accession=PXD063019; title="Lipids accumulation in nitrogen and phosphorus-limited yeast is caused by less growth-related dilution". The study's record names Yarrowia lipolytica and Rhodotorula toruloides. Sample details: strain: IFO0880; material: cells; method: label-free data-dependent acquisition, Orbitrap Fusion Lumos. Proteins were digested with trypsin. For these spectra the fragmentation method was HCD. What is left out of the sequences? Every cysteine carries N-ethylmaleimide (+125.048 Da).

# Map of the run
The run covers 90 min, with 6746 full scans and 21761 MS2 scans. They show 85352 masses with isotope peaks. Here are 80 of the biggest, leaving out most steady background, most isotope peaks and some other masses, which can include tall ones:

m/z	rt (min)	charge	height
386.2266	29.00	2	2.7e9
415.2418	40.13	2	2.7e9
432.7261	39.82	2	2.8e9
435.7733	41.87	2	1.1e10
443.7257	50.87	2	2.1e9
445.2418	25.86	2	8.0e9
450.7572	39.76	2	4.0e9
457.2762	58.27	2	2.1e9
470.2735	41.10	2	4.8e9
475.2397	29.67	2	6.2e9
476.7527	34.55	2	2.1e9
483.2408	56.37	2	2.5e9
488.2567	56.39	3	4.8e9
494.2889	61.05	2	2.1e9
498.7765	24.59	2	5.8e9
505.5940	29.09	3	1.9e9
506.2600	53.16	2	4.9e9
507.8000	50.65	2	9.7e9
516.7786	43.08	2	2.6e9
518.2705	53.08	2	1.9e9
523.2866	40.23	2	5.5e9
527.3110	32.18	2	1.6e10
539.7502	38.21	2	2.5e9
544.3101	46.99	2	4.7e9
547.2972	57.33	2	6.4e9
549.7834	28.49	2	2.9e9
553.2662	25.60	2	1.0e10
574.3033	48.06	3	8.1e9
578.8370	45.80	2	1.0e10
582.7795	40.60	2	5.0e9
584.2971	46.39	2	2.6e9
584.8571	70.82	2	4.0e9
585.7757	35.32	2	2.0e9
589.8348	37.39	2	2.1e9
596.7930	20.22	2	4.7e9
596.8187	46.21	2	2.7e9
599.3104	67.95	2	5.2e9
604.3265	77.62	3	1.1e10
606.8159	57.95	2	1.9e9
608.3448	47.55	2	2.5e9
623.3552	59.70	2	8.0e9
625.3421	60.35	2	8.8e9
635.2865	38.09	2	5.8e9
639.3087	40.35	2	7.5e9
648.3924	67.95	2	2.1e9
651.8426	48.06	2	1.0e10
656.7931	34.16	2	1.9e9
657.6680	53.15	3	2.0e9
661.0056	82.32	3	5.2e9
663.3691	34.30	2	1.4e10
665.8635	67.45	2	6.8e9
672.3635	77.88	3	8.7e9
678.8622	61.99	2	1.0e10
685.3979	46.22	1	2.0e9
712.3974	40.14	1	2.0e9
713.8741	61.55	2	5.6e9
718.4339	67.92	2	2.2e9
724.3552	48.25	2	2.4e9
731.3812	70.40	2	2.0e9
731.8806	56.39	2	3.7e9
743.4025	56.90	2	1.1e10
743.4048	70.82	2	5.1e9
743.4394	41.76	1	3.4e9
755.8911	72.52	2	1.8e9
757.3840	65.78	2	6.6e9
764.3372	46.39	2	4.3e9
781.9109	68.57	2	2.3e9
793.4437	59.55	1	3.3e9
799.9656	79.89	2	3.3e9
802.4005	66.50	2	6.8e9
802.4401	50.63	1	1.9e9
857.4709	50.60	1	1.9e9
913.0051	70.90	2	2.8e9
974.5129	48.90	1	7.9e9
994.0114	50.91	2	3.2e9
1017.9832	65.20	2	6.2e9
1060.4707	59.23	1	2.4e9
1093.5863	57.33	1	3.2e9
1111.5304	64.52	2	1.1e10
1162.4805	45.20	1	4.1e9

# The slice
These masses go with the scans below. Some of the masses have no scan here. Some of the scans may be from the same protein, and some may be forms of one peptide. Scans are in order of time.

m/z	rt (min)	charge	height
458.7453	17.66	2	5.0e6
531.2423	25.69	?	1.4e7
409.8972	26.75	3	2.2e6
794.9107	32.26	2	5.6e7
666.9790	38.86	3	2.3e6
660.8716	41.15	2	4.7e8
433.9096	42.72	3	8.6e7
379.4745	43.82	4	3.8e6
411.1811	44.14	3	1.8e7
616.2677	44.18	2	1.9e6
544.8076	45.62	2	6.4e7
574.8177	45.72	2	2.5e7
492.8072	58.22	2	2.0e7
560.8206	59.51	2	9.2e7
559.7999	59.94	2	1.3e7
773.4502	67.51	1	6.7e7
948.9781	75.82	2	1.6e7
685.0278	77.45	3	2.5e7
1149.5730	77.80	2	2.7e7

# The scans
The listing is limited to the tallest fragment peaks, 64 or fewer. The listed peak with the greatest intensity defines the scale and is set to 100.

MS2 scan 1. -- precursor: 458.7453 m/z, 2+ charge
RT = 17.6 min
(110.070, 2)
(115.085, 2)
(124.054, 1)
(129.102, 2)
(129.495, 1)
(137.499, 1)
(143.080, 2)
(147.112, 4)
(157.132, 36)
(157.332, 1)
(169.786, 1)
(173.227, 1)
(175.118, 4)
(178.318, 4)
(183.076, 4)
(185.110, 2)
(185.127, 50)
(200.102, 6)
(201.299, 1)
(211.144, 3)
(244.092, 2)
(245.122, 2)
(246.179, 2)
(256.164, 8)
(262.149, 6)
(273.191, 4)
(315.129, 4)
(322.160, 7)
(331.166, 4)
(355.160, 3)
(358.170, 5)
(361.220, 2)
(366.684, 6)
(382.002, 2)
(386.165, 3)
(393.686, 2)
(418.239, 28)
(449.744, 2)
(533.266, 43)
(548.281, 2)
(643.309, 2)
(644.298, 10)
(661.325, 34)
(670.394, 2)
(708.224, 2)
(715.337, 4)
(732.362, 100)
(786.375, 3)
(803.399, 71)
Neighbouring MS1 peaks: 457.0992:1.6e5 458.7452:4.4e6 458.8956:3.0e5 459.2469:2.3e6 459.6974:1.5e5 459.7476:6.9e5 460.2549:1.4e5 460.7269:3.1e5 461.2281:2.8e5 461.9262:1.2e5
Peptide candidates: {"IAAQN(+0.98)GVSR": 0.99}
From: RHTO0S07e03070g1_1 (FGENESH: predicted gene_7.72, A0A061B724)
Peak labels: int(AA-28) = 115.085, int(AA) = 143.080, a2 = 157.132, y1 = 175.118, b2 = 185.127, int(AQ) = 200.102, int(QN(+0.98)) = 244.092, y2-17 = 245.122, b3 = 256.164, y2 = 262.149, int(AQN(+0.98)) = 315.129, y6-18^2 = 322.160, y6^2 = 331.166, y7-17^2 = 358.170, y3 = 361.220, y7^2 = 366.684, int(AAQN(+0.98)) = 386.165, y8-17^2 = 393.686, y4 = 418.239, precursor-18^2 = 449.744, y5 = 533.266, y6-18 = 643.309, y6-17 = 644.298, y6 = 661.325, y7-17 = 715.337, y7 = 732.362, y8-17 = 786.375, y8 = 803.399

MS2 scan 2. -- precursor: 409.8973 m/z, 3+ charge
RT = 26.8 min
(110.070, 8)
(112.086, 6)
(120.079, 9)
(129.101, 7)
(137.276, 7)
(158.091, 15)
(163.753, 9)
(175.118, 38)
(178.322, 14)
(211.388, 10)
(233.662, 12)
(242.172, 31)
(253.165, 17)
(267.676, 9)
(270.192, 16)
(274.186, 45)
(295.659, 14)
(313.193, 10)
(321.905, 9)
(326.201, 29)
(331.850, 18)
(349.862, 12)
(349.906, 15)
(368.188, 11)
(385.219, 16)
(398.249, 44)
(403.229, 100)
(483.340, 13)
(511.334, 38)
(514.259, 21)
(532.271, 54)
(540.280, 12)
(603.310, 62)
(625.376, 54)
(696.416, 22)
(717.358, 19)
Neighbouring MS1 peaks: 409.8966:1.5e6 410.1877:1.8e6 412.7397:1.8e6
Peptide candidates: {"LRQLNAEEVR": 0.99}
From: Decapping nuclease (FGENESH: predicted gene_1.385, A0A0K3C4H9)
Peak labels: R-17 immonium = 112.086, y1-17 = 158.091, y1 = 175.118, b2-17 = 253.165, b2 = 270.192, y2 = 274.186, b5^2 = 313.193, y3-18 = 385.219, b3 = 398.249, y3 = 403.229, a4 = 483.340, b4 = 511.334, y4-18 = 514.259, y4 = 532.271, y5 = 603.310, b5 = 625.376, b6 = 696.416, y6 = 717.358

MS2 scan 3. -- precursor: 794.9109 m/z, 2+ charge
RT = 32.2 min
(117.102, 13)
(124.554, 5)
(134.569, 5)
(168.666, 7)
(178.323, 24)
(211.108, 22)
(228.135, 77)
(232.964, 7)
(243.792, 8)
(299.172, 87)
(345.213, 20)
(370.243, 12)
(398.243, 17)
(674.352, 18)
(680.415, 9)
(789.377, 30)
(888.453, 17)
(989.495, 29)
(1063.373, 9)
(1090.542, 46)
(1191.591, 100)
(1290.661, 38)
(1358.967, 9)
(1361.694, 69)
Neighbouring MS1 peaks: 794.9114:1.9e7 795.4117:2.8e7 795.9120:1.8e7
Peptide candidates: {"VQAVTTTVDANGSPTK": 0.99}
From: Proteophosphoglycan ppg4 (FGENESH: predicted gene_3.559, A0A0K3CC99)
Peak labels: b2-17 = 211.108, b2 = 228.135, b3 = 299.172, y3 = 345.213, b4 = 398.243, y7 = 674.352, y8 = 789.377, y9 = 888.453, y10 = 989.495, y11 = 1090.542, y12 = 1191.591, y13 = 1290.661, y14 = 1361.694

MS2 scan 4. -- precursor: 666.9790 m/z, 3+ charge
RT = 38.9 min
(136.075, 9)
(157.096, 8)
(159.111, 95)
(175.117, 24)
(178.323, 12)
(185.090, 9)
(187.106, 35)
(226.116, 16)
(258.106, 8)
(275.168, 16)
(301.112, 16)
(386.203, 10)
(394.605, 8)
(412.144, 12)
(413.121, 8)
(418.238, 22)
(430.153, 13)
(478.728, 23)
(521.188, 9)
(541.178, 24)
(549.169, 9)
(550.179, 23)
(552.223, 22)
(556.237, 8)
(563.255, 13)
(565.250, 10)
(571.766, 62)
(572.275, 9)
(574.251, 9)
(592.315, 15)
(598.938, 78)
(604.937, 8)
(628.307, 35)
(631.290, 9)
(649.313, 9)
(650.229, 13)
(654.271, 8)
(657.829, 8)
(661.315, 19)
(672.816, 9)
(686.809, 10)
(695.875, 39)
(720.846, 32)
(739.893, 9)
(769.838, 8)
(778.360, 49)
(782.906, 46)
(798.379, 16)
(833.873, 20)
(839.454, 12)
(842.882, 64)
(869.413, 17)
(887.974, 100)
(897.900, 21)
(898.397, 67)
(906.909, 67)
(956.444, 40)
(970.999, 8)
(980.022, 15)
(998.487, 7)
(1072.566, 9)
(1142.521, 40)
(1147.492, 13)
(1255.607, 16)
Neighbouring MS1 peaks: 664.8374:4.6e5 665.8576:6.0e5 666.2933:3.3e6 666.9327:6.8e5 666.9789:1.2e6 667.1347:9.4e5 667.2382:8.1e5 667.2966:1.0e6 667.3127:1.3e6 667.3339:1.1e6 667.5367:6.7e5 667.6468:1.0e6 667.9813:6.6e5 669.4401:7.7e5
Peptide candidates: unassigned

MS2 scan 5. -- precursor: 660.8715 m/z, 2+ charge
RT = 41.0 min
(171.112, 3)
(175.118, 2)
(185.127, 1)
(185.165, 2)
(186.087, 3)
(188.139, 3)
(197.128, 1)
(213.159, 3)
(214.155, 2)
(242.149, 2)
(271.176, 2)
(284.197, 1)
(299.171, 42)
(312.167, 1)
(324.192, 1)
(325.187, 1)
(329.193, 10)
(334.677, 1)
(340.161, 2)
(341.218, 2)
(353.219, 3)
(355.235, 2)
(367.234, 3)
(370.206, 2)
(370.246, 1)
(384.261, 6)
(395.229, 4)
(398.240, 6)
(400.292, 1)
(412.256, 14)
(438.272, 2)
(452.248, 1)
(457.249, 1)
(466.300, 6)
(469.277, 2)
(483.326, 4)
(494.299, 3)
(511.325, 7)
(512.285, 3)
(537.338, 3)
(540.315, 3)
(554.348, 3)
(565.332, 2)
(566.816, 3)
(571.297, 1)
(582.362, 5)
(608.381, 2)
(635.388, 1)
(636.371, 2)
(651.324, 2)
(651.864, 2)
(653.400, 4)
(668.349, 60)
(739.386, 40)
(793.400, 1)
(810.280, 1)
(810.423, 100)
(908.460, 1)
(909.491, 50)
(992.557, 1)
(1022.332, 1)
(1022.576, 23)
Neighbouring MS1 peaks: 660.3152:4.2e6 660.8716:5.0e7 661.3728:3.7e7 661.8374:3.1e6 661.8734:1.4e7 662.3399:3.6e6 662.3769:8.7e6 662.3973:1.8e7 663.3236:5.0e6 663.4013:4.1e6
Peptide candidates: {"LGQLVAAPNQPGR": 0.99}
From: RHTO0S07e03070g1_1 (FGENESH: predicted gene_7.72, A0A061B724)
Peak labels: b2 = 171.112, y1 = 175.118, int(LV-28) = 185.165, int(GQ) = 186.087, int(LV) = 213.159, int(QL-28) = 214.155, int(QL) = 242.149, a3 = 271.176, int(LVA) = 284.197, b3 = 299.171, y3-17 = 312.167, y3 = 329.193, y6^2 = 334.677, int(PNQ) = 340.161, int(QLV) = 341.218, int(LVAA) = 355.235, a4 = 384.261, b4-17 = 395.229, int(GQLV) = 398.240, b4 = 412.256, y4 = 457.249, a5 = 483.326, b5-17 = 494.299, b5 = 511.325, b6-17 = 565.332, y5 = 571.297, b6 = 582.362, b7-18 = 635.388, b7-17 = 636.371, y6-17 = 651.324, precursor-18^2 = 651.864, b7 = 653.400, y6 = 668.349, y7 = 739.386, y8-17 = 793.400, y8 = 810.423, y9 = 909.491, b10 = 992.557, y10 = 1022.576

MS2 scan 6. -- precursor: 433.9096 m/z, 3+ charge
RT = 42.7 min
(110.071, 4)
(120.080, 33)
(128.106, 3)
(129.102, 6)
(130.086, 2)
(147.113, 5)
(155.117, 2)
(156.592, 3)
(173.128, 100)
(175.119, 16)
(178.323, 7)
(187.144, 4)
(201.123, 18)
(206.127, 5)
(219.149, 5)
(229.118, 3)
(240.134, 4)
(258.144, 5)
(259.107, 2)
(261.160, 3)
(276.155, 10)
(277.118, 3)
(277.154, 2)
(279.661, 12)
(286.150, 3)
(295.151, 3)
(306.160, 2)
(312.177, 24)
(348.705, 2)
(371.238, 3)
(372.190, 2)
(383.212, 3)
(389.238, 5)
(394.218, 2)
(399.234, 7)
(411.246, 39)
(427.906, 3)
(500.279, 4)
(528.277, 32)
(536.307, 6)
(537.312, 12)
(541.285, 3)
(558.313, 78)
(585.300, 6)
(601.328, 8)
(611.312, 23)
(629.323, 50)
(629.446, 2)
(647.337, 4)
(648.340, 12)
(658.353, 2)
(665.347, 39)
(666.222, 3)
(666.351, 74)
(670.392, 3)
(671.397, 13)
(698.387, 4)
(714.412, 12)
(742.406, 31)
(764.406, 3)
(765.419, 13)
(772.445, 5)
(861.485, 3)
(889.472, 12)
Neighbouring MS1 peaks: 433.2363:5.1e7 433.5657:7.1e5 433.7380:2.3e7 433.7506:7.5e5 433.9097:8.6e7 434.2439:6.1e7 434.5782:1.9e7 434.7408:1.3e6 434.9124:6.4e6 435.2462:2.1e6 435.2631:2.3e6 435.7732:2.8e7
Peptide candidates: {"RELETLFVHR": 0.99}
From: 3-oxo-5-alpha-steroid 4-dehydrogenase-domain containing protein (AAT19DRAFT_16241, A0A2T0A633)
Peak labels: H immonium = 110.071, F immonium = 120.080, y2^2 = 156.592, y1 = 175.119, y3^2 = 206.127, int(LF) = 261.160, y4^2 = 279.661, b2 = 286.150, y2-17 = 295.151, b5-18^2 = 306.160, y2 = 312.177, a3 = 371.238, y3-17 = 394.218, b3 = 399.234, y3 = 411.246, precursor-18^3 = 427.906, a4 = 500.279, b4 = 528.277, y4-17 = 541.285, y4 = 558.313, a5 = 601.328, b5-18 = 611.312, b5 = 629.323, y5 = 671.397, a6 = 714.412, b6 = 742.406, y6 = 772.445, a7 = 861.485, b7 = 889.472

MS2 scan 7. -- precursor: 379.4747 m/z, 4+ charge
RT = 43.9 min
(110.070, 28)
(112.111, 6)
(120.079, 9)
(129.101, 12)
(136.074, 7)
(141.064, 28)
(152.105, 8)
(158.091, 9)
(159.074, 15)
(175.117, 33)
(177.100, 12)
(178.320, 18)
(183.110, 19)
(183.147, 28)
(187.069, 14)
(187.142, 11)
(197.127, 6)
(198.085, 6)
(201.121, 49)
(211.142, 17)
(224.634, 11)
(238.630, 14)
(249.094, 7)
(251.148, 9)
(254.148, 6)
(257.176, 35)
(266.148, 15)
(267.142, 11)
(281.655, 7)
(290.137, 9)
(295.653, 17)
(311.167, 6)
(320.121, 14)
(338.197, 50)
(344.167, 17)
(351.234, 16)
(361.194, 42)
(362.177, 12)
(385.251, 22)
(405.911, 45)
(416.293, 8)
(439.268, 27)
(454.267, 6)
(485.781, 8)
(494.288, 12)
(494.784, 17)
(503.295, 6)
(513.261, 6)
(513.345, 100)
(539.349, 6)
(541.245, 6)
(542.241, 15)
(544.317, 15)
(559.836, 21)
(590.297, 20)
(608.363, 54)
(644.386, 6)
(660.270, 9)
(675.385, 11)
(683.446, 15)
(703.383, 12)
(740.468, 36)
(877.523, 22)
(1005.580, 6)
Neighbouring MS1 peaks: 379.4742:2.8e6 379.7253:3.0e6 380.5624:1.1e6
Peptide candidates: {"ADLPIQHGGIPLRK": 0.99}
From: RHTO0S07e03070g1_1 (FGENESH: predicted gene_7.72, A0A061B724)
Peak labels: H immonium = 110.070, y1-18 = 129.101, a2 = 159.074, b2 = 187.069, y4^2 = 257.176, y11^3 = 405.911, y3 = 416.293, y8^2 = 439.268, y9-17^2 = 494.784, y9^2 = 503.295, y4 = 513.345, y10^2 = 559.836, int(PIQHGG) = 590.297, y11^2 = 608.363, y6 = 683.446, y7 = 740.468, y8 = 877.523, y9 = 1005.580

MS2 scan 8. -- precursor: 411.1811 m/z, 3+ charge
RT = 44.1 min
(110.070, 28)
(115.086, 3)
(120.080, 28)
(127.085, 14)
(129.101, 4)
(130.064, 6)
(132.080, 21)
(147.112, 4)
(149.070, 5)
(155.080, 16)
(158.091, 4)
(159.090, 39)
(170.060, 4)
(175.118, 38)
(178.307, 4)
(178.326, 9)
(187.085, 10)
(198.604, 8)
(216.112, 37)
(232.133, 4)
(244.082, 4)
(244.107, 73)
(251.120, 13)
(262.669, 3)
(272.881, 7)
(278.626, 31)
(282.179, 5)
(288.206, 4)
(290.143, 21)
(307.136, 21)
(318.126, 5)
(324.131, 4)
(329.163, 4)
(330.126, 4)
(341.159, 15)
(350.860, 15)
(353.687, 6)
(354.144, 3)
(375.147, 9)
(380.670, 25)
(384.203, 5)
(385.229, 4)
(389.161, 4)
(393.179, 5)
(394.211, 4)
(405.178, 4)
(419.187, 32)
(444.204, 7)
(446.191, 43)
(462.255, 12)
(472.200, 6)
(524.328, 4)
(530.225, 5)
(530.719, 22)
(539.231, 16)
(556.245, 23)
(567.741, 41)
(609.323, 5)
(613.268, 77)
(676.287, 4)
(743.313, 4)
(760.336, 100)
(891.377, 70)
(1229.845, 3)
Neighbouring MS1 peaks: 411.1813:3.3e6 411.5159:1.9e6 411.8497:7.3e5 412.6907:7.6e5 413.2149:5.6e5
Peptide candidates: {"PGWMFGHEDR": 0.99}
From: RHTO0S07e03070g1_1 (FGENESH: predicted gene_7.72, A0A061B724)
Peak labels: H immonium = 110.070, F immonium = 120.080, a2 = 127.085, b2 = 155.080, y1-17 = 158.091, W immonium = 159.090, y1 = 175.118, int(GW-28) = 216.112, int(GW) = 244.107, y4^2 = 278.626, y2 = 290.143, y5^2 = 307.136, int(WM) = 318.126, int(GHE) = 324.131, b3 = 341.159, int(GWM) = 375.147, y6^2 = 380.670, precursor-18^3 = 405.178, y3 = 419.187, a4 = 444.204, y7^2 = 446.191, b4 = 472.200, y8-18^2 = 530.225, y8-17^2 = 530.719, y8^2 = 539.231, y4 = 556.245, y9^2 = 567.741, y5 = 613.268, b6 = 676.287, y6-17 = 743.313, y6 = 760.336, y7 = 891.377

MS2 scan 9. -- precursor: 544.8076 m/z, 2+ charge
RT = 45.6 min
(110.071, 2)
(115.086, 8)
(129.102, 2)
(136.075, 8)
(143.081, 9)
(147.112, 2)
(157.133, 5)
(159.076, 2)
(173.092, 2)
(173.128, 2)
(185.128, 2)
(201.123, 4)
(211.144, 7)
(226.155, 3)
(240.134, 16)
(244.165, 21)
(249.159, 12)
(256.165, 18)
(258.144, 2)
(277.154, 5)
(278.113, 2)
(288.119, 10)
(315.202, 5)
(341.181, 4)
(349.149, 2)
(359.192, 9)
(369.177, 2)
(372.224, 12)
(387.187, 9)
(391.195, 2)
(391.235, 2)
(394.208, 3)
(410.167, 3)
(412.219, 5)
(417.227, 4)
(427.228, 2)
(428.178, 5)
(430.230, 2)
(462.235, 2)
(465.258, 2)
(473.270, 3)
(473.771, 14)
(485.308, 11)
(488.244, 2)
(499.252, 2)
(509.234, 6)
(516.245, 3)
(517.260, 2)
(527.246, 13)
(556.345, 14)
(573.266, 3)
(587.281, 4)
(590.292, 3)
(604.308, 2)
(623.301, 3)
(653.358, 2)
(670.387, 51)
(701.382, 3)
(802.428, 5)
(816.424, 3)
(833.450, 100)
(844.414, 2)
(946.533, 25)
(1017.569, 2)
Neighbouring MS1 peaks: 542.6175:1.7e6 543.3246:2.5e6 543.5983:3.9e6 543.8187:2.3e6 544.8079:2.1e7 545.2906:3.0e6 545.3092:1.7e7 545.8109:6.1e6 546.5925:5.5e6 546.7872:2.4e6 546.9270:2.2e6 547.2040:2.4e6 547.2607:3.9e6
Peptide candidates: {"AAIYNALGAPK": 0.99}
From: Mitochondrial carrier domain-containing protein (AAT19DRAFT_8889, A0A2T0AIH6)
Peak labels: a2 = 115.086, y1-18 = 129.102, Y immonium = 136.075, b2 = 143.081, y1 = 147.112, int(AI-28) = 157.133, int(AI) = 185.128, y2-18 = 226.155, y2 = 244.165, int(IY-28) = 249.159, b3 = 256.165, int(IY) = 277.154, int(YN) = 278.113, y3 = 315.202, int(YNA) = 349.149, y4 = 372.224, int(IYN) = 391.195, y8^2 = 417.227, int(AIYN) = 462.235, y9-17^2 = 465.258, y9^2 = 473.771, y5 = 485.308, b5-17 = 516.245, y6 = 556.345, b6-17 = 587.281, b6 = 604.308, y7-17 = 653.358, y7 = 670.387, y8-17 = 816.424, y8 = 833.450, y9 = 946.533, y10 = 1017.569

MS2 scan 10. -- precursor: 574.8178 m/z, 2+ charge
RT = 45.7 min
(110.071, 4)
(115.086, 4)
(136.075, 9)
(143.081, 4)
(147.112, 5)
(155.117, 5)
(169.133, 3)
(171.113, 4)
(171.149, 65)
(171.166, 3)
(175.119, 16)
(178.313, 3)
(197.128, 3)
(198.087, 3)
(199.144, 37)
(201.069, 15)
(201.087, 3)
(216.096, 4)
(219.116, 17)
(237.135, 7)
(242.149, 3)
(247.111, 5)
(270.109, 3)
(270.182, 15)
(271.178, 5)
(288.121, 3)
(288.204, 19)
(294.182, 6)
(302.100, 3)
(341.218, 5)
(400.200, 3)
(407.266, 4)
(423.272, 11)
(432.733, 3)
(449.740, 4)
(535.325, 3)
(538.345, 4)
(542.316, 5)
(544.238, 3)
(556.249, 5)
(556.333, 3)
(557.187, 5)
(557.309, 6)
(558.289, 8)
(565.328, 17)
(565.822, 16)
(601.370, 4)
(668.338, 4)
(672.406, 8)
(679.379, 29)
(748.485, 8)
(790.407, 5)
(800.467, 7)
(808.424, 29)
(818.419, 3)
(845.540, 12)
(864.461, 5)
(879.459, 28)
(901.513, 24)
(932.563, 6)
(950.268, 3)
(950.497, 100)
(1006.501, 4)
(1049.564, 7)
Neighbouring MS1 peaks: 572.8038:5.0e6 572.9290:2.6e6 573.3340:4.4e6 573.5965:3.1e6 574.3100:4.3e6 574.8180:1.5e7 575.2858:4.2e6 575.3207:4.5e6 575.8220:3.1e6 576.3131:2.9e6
Peptide candidates: {"VVAAEGSGALFK": 0.99}
From: Mitochondrial carrier domain-containing protein (AAT19DRAFT_8889, A0A2T0AIH6)
Peak labels: int(AA-28) = 115.086, int(AA) = 143.081, y1 = 147.112, int(VA) = 171.113, a2 = 171.149, int(SGA-18) = 198.087, b2 = 199.144, int(AE) = 201.087, int(SGA) = 216.096, int(VAA) = 242.149, b3 = 270.182, y2 = 294.182, b4 = 341.218, y3 = 407.266, y5 = 535.325, y7 = 679.379, y8-18 = 790.407, y8 = 808.424, y9 = 879.459, y10 = 950.497, y11 = 1049.564

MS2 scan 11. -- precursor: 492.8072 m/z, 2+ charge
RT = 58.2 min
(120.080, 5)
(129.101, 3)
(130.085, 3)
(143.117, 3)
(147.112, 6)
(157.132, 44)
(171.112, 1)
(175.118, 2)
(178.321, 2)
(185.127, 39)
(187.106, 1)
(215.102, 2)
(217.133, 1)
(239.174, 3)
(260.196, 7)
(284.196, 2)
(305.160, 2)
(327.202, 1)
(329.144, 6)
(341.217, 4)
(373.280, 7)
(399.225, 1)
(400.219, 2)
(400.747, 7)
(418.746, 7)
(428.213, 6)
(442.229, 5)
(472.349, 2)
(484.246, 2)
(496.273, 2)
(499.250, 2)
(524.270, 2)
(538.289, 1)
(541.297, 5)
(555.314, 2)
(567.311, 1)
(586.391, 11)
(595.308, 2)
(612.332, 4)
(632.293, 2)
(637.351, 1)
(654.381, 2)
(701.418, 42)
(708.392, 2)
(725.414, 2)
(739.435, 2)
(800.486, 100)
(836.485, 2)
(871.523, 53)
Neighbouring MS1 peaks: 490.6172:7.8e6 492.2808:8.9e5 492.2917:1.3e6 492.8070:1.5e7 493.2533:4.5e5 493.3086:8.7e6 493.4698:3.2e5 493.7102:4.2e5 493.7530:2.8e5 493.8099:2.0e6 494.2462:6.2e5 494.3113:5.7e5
Peptide candidates: {"LAVDNVILK": 0.99}
From: RHTO0S22e02146g1_1 (RHTO0S_22e02146g, A0A061BM65)
Peak labels: y1-18 = 129.101, y1-17 = 130.085, int(AV-28) = 143.117, y1 = 147.112, a2 = 157.132, int(AV) = 171.112, b2 = 185.127, int(VD-28) = 187.106, int(VD) = 215.102, y2 = 260.196, b3 = 284.196, int(NVI) = 327.202, int(VDN) = 329.144, y3 = 373.280, b4 = 399.225, y7^2 = 400.747, int(VDNV) = 428.213, int(DNVI) = 442.229, y4 = 472.349, y5 = 586.391, b6-17 = 595.308, b6 = 612.332, y6 = 701.418, b7-17 = 708.392, b7 = 725.414, y7 = 800.486, y8 = 871.523

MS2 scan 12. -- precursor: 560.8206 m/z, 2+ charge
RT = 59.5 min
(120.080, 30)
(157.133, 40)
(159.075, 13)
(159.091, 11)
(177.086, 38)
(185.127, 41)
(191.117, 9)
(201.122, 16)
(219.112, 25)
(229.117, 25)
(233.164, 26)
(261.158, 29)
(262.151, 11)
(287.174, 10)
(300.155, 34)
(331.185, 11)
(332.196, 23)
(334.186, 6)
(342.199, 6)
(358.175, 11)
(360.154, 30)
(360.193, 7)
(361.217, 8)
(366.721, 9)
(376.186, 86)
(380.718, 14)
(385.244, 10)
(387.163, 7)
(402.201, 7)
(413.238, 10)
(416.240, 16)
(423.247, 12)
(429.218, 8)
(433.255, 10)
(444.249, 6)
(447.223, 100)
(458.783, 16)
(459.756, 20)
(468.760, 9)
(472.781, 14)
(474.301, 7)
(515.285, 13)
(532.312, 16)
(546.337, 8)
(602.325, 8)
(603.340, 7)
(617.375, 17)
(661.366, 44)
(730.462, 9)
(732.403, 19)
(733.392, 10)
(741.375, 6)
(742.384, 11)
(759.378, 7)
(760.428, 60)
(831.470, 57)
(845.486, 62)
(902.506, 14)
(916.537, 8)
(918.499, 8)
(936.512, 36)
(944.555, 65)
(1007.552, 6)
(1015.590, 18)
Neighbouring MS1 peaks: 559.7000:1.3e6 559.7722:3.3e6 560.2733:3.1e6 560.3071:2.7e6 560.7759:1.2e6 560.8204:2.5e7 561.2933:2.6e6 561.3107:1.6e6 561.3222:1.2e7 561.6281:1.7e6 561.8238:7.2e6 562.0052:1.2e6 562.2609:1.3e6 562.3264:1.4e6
Peptide candidates: {"IAPVHVLDVAS": 0.99}
From: RHTO0S07e03070g1_1 (FGENESH: predicted gene_7.72, A0A061B724)
Peak labels: a2 = 157.133, y2-18 = 159.075, y2 = 177.086, b2 = 185.127, int(PVH) = 334.186, b8^2 = 423.247, int(PVHV) = 433.255, y9-18^2 = 459.756, y9^2 = 468.760, b9^2 = 472.781, int(PVHVL) = 546.337, b6 = 617.375, int(PVHVLD) = 661.366, b7 = 730.462, b8 = 845.486, y9-18 = 918.499, y9 = 936.512, b9 = 944.555, y10 = 1007.552, b10 = 1015.590

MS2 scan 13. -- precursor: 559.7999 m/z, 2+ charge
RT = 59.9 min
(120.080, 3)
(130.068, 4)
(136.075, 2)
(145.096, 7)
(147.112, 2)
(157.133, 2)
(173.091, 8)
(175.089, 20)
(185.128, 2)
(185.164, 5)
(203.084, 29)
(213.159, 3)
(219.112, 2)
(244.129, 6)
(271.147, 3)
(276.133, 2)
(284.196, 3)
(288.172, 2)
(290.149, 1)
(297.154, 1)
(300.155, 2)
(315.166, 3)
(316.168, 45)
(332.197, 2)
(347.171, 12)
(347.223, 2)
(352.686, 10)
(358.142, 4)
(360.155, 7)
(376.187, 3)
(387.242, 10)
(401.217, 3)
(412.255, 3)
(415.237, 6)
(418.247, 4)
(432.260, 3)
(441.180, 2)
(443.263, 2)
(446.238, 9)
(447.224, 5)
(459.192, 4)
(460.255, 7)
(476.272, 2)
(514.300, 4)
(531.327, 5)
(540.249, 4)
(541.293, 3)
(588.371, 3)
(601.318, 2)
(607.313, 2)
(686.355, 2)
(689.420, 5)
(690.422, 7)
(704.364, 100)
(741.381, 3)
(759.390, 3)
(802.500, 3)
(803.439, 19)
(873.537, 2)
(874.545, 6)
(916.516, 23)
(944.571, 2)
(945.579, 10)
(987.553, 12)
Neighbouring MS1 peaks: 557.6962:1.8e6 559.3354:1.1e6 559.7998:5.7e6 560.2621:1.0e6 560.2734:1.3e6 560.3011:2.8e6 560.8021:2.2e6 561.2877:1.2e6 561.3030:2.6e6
Peptide candidates: {"MALVPMETVK": 0.99}
From: Mitochondrial carrier domain-containing protein (AAT19DRAFT_8889, A0A2T0AIH6)
Peak labels: y1 = 147.112, int(AL-28) = 157.133, a2 = 175.089, int(AL) = 185.128, int(LV-28) = 185.164, b2 = 203.084, int(LV) = 213.159, int(ALV) = 284.196, a3 = 288.172, b3 = 316.168, y3 = 347.223, y6^2 = 352.686, int(PME) = 358.142, a4 = 387.242, b4 = 415.237, int(PMET) = 459.192, y4 = 476.272, y5 = 607.313, y6-18 = 686.355, y6 = 704.364, y7 = 803.439, y8 = 916.516, y9 = 987.553

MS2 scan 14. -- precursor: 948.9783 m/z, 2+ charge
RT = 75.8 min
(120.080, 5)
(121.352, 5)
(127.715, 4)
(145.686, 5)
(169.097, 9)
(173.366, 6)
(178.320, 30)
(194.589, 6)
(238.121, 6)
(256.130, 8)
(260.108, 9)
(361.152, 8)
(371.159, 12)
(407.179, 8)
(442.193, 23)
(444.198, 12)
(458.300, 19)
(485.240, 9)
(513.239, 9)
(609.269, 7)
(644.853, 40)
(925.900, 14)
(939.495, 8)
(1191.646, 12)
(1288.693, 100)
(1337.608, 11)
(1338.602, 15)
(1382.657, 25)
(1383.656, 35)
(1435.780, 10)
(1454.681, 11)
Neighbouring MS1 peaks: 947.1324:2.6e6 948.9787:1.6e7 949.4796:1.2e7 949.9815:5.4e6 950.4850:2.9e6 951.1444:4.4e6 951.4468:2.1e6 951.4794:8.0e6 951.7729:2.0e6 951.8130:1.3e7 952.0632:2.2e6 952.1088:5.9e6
Peptide candidates: {"MQTTFPPFATSAVSGLNK": 0.90}
From: Mitochondrial carrier domain-containing protein (AAT19DRAFT_8889, A0A2T0AIH6)
Peak labels: F immonium = 120.080, b2 = 260.108, b3 = 361.152, b4-18 = 444.198, b5 = 609.269, y13^2 = 644.853, y12 = 1191.646, y13 = 1288.693, y14 = 1435.780

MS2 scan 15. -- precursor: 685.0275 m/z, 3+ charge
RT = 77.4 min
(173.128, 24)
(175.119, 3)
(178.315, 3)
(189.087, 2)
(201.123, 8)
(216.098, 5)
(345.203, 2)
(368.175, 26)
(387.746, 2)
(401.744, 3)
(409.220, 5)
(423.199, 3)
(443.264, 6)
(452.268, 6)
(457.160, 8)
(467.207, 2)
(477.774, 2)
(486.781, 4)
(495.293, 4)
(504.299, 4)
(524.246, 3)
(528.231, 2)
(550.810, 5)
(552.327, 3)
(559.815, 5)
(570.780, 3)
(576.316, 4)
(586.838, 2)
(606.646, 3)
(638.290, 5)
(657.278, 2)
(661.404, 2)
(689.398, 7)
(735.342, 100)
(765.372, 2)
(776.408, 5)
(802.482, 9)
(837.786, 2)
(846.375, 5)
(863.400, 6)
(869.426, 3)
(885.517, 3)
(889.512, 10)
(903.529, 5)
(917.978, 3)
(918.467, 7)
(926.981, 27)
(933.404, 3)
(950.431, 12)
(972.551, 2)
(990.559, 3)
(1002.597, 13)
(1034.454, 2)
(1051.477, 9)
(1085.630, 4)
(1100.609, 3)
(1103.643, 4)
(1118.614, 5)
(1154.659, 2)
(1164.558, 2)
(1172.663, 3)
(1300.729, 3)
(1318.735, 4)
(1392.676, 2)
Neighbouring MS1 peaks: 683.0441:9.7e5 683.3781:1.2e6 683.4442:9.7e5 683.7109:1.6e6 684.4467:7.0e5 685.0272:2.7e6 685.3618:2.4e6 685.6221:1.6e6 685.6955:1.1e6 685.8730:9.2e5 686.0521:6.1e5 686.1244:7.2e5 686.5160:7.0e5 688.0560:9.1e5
Peptide candidates: {"SLPLLHDILTSQPNDAYR": 0.99}
From: MoaB/Mog domain-containing protein (AAT19DRAFT_9166, A0A2T0AJB2)
Peak labels: a2 = 173.128, y1 = 175.119, int(TS) = 189.087, b2 = 201.123, int(SQ) = 216.098, y6^2 = 368.175, y3 = 409.220, y7-18^2 = 423.199, y8-17^2 = 467.207, y4 = 524.246, b10^2 = 552.327, int(PLLHD) = 576.316, b11-18^2 = 586.838, y5 = 638.290, b6 = 661.404, int(PLLHDI) = 689.398, y6 = 735.342, y13^2 = 765.372, y7-17 = 846.375, y7 = 863.400, b8 = 889.512, y16-18^2 = 917.978, y16-17^2 = 918.467, y16^2 = 926.981, y8-17 = 933.404, y8 = 950.431, b9 = 1002.597, y9-17 = 1034.454, y9 = 1051.477, b10-18 = 1085.630, b10 = 1103.643, y10 = 1164.558, b11-18 = 1172.663, b12-18 = 1300.729, b12 = 1318.735, y12 = 1392.676

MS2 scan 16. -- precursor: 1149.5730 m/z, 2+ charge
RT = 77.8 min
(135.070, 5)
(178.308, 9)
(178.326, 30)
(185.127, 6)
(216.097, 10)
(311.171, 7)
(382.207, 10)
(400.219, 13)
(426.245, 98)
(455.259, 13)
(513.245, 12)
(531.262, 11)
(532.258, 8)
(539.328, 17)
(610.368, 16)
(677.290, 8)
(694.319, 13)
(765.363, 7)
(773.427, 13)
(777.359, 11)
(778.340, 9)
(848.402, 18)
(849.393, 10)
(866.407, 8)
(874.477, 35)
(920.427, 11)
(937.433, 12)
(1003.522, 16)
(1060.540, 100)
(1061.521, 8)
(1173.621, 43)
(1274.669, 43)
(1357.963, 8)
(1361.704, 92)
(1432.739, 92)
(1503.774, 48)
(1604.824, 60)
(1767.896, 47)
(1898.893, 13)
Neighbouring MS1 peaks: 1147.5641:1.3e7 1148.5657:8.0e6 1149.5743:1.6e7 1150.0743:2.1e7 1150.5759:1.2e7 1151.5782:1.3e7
Peptide candidates: {"ALNTMYTAASTLGETYALPGPR": 0.99}
From: RHTO0S07e03070g1_1 (FGENESH: predicted gene_7.72, A0A061B724)
Peak labels: b2 = 185.127, int(NT) = 216.097, b4-18 = 382.207, b4 = 400.219, y4 = 426.245, b5-18 = 513.245, b5 = 531.262, y5 = 539.328, y6 = 610.368, b6-17 = 677.290, b6 = 694.319, y7 = 773.427, b7-18 = 777.359, b7-17 = 778.340, b8-18 = 848.402, b8 = 866.407, y8 = 874.477, b9-17 = 920.427, b9 = 937.433, y9 = 1003.522, y10 = 1060.540, y11 = 1173.621, y12 = 1274.669, y13 = 1361.704, y14 = 1432.739, y15 = 1503.774, y16 = 1604.824, y17 = 1767.896

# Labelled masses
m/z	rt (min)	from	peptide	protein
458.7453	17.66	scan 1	IAAQN(+0.98)GVSR	RHTO0S07e03070g1_1 (A0A061B724)
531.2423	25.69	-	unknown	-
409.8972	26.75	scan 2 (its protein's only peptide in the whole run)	LRQLNAEEVR	Decapping nuclease (A0A0K3C4H9) (rests on one peptide)
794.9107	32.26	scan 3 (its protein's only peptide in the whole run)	VQAVTTTVDANGSPTK	Proteophosphoglycan ppg4 (A0A0K3CC99) (rests on one peptide)
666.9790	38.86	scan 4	unknown	-
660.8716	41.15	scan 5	LGQLVAAPNQPGR	RHTO0S07e03070g1_1 (A0A061B724)
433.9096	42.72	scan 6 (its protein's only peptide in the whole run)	RELETLFVHR	3-oxo-5-alpha-steroid 4-dehydrogenase-domain containing protein (A0A2T0A633) (rests on one peptide)
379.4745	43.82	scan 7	ADLPIQHGGIPLRK	RHTO0S07e03070g1_1 (A0A061B724)
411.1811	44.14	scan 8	PGWMFGHEDR	RHTO0S07e03070g1_1 (A0A061B724)
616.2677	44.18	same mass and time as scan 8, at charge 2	PGWMFGHEDR	RHTO0S07e03070g1_1 (A0A061B724)
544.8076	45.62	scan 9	AAIYNALGAPK	Mitochondrial carrier domain-containing protein (A0A2T0AIH6)
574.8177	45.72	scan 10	VVAAEGSGALFK	Mitochondrial carrier domain-containing protein (A0A2T0AIH6)
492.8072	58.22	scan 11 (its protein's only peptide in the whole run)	LAVDNVILK	RHTO0S22e02146g1_1 (A0A061BM65) (rests on one peptide)
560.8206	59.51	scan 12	IAPVHVLDVAS	RHTO0S07e03070g1_1 (A0A061B724)
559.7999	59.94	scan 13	MALVPMETVK	Mitochondrial carrier domain-containing protein (A0A2T0AIH6)
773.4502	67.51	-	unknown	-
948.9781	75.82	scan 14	MQTTFPPFATSAVSGLNK	Mitochondrial carrier domain-containing protein (A0A2T0AIH6)
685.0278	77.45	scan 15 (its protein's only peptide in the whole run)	SLPLLHDILTSQPNDAYR	MoaB/Mog domain-containing protein (A0A2T0AJB2) (rests on one peptide)
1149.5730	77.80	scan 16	ALNTMYTAASTLGETYALPGPR	RHTO0S07e03070g1_1 (A0A061B724)

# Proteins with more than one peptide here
- Scans 1, 5, 7, 8, 12 and 16: 6 peptides of RHTO0S07e03070g1_1 (FGENESH: predicted gene_7.72, A0A061B724). These scans cover residues 27-39, 155-163, 204-213, 234-266 and 359-372 of its 379 residues.
- Scans 9, 10, 13 and 14: 4 peptides of Mitochondrial carrier domain-containing protein (AAT19DRAFT_8889, A0A2T0AIH6). These scans cover residues 202-211, 214-243 and 268-278 of its 384 residues.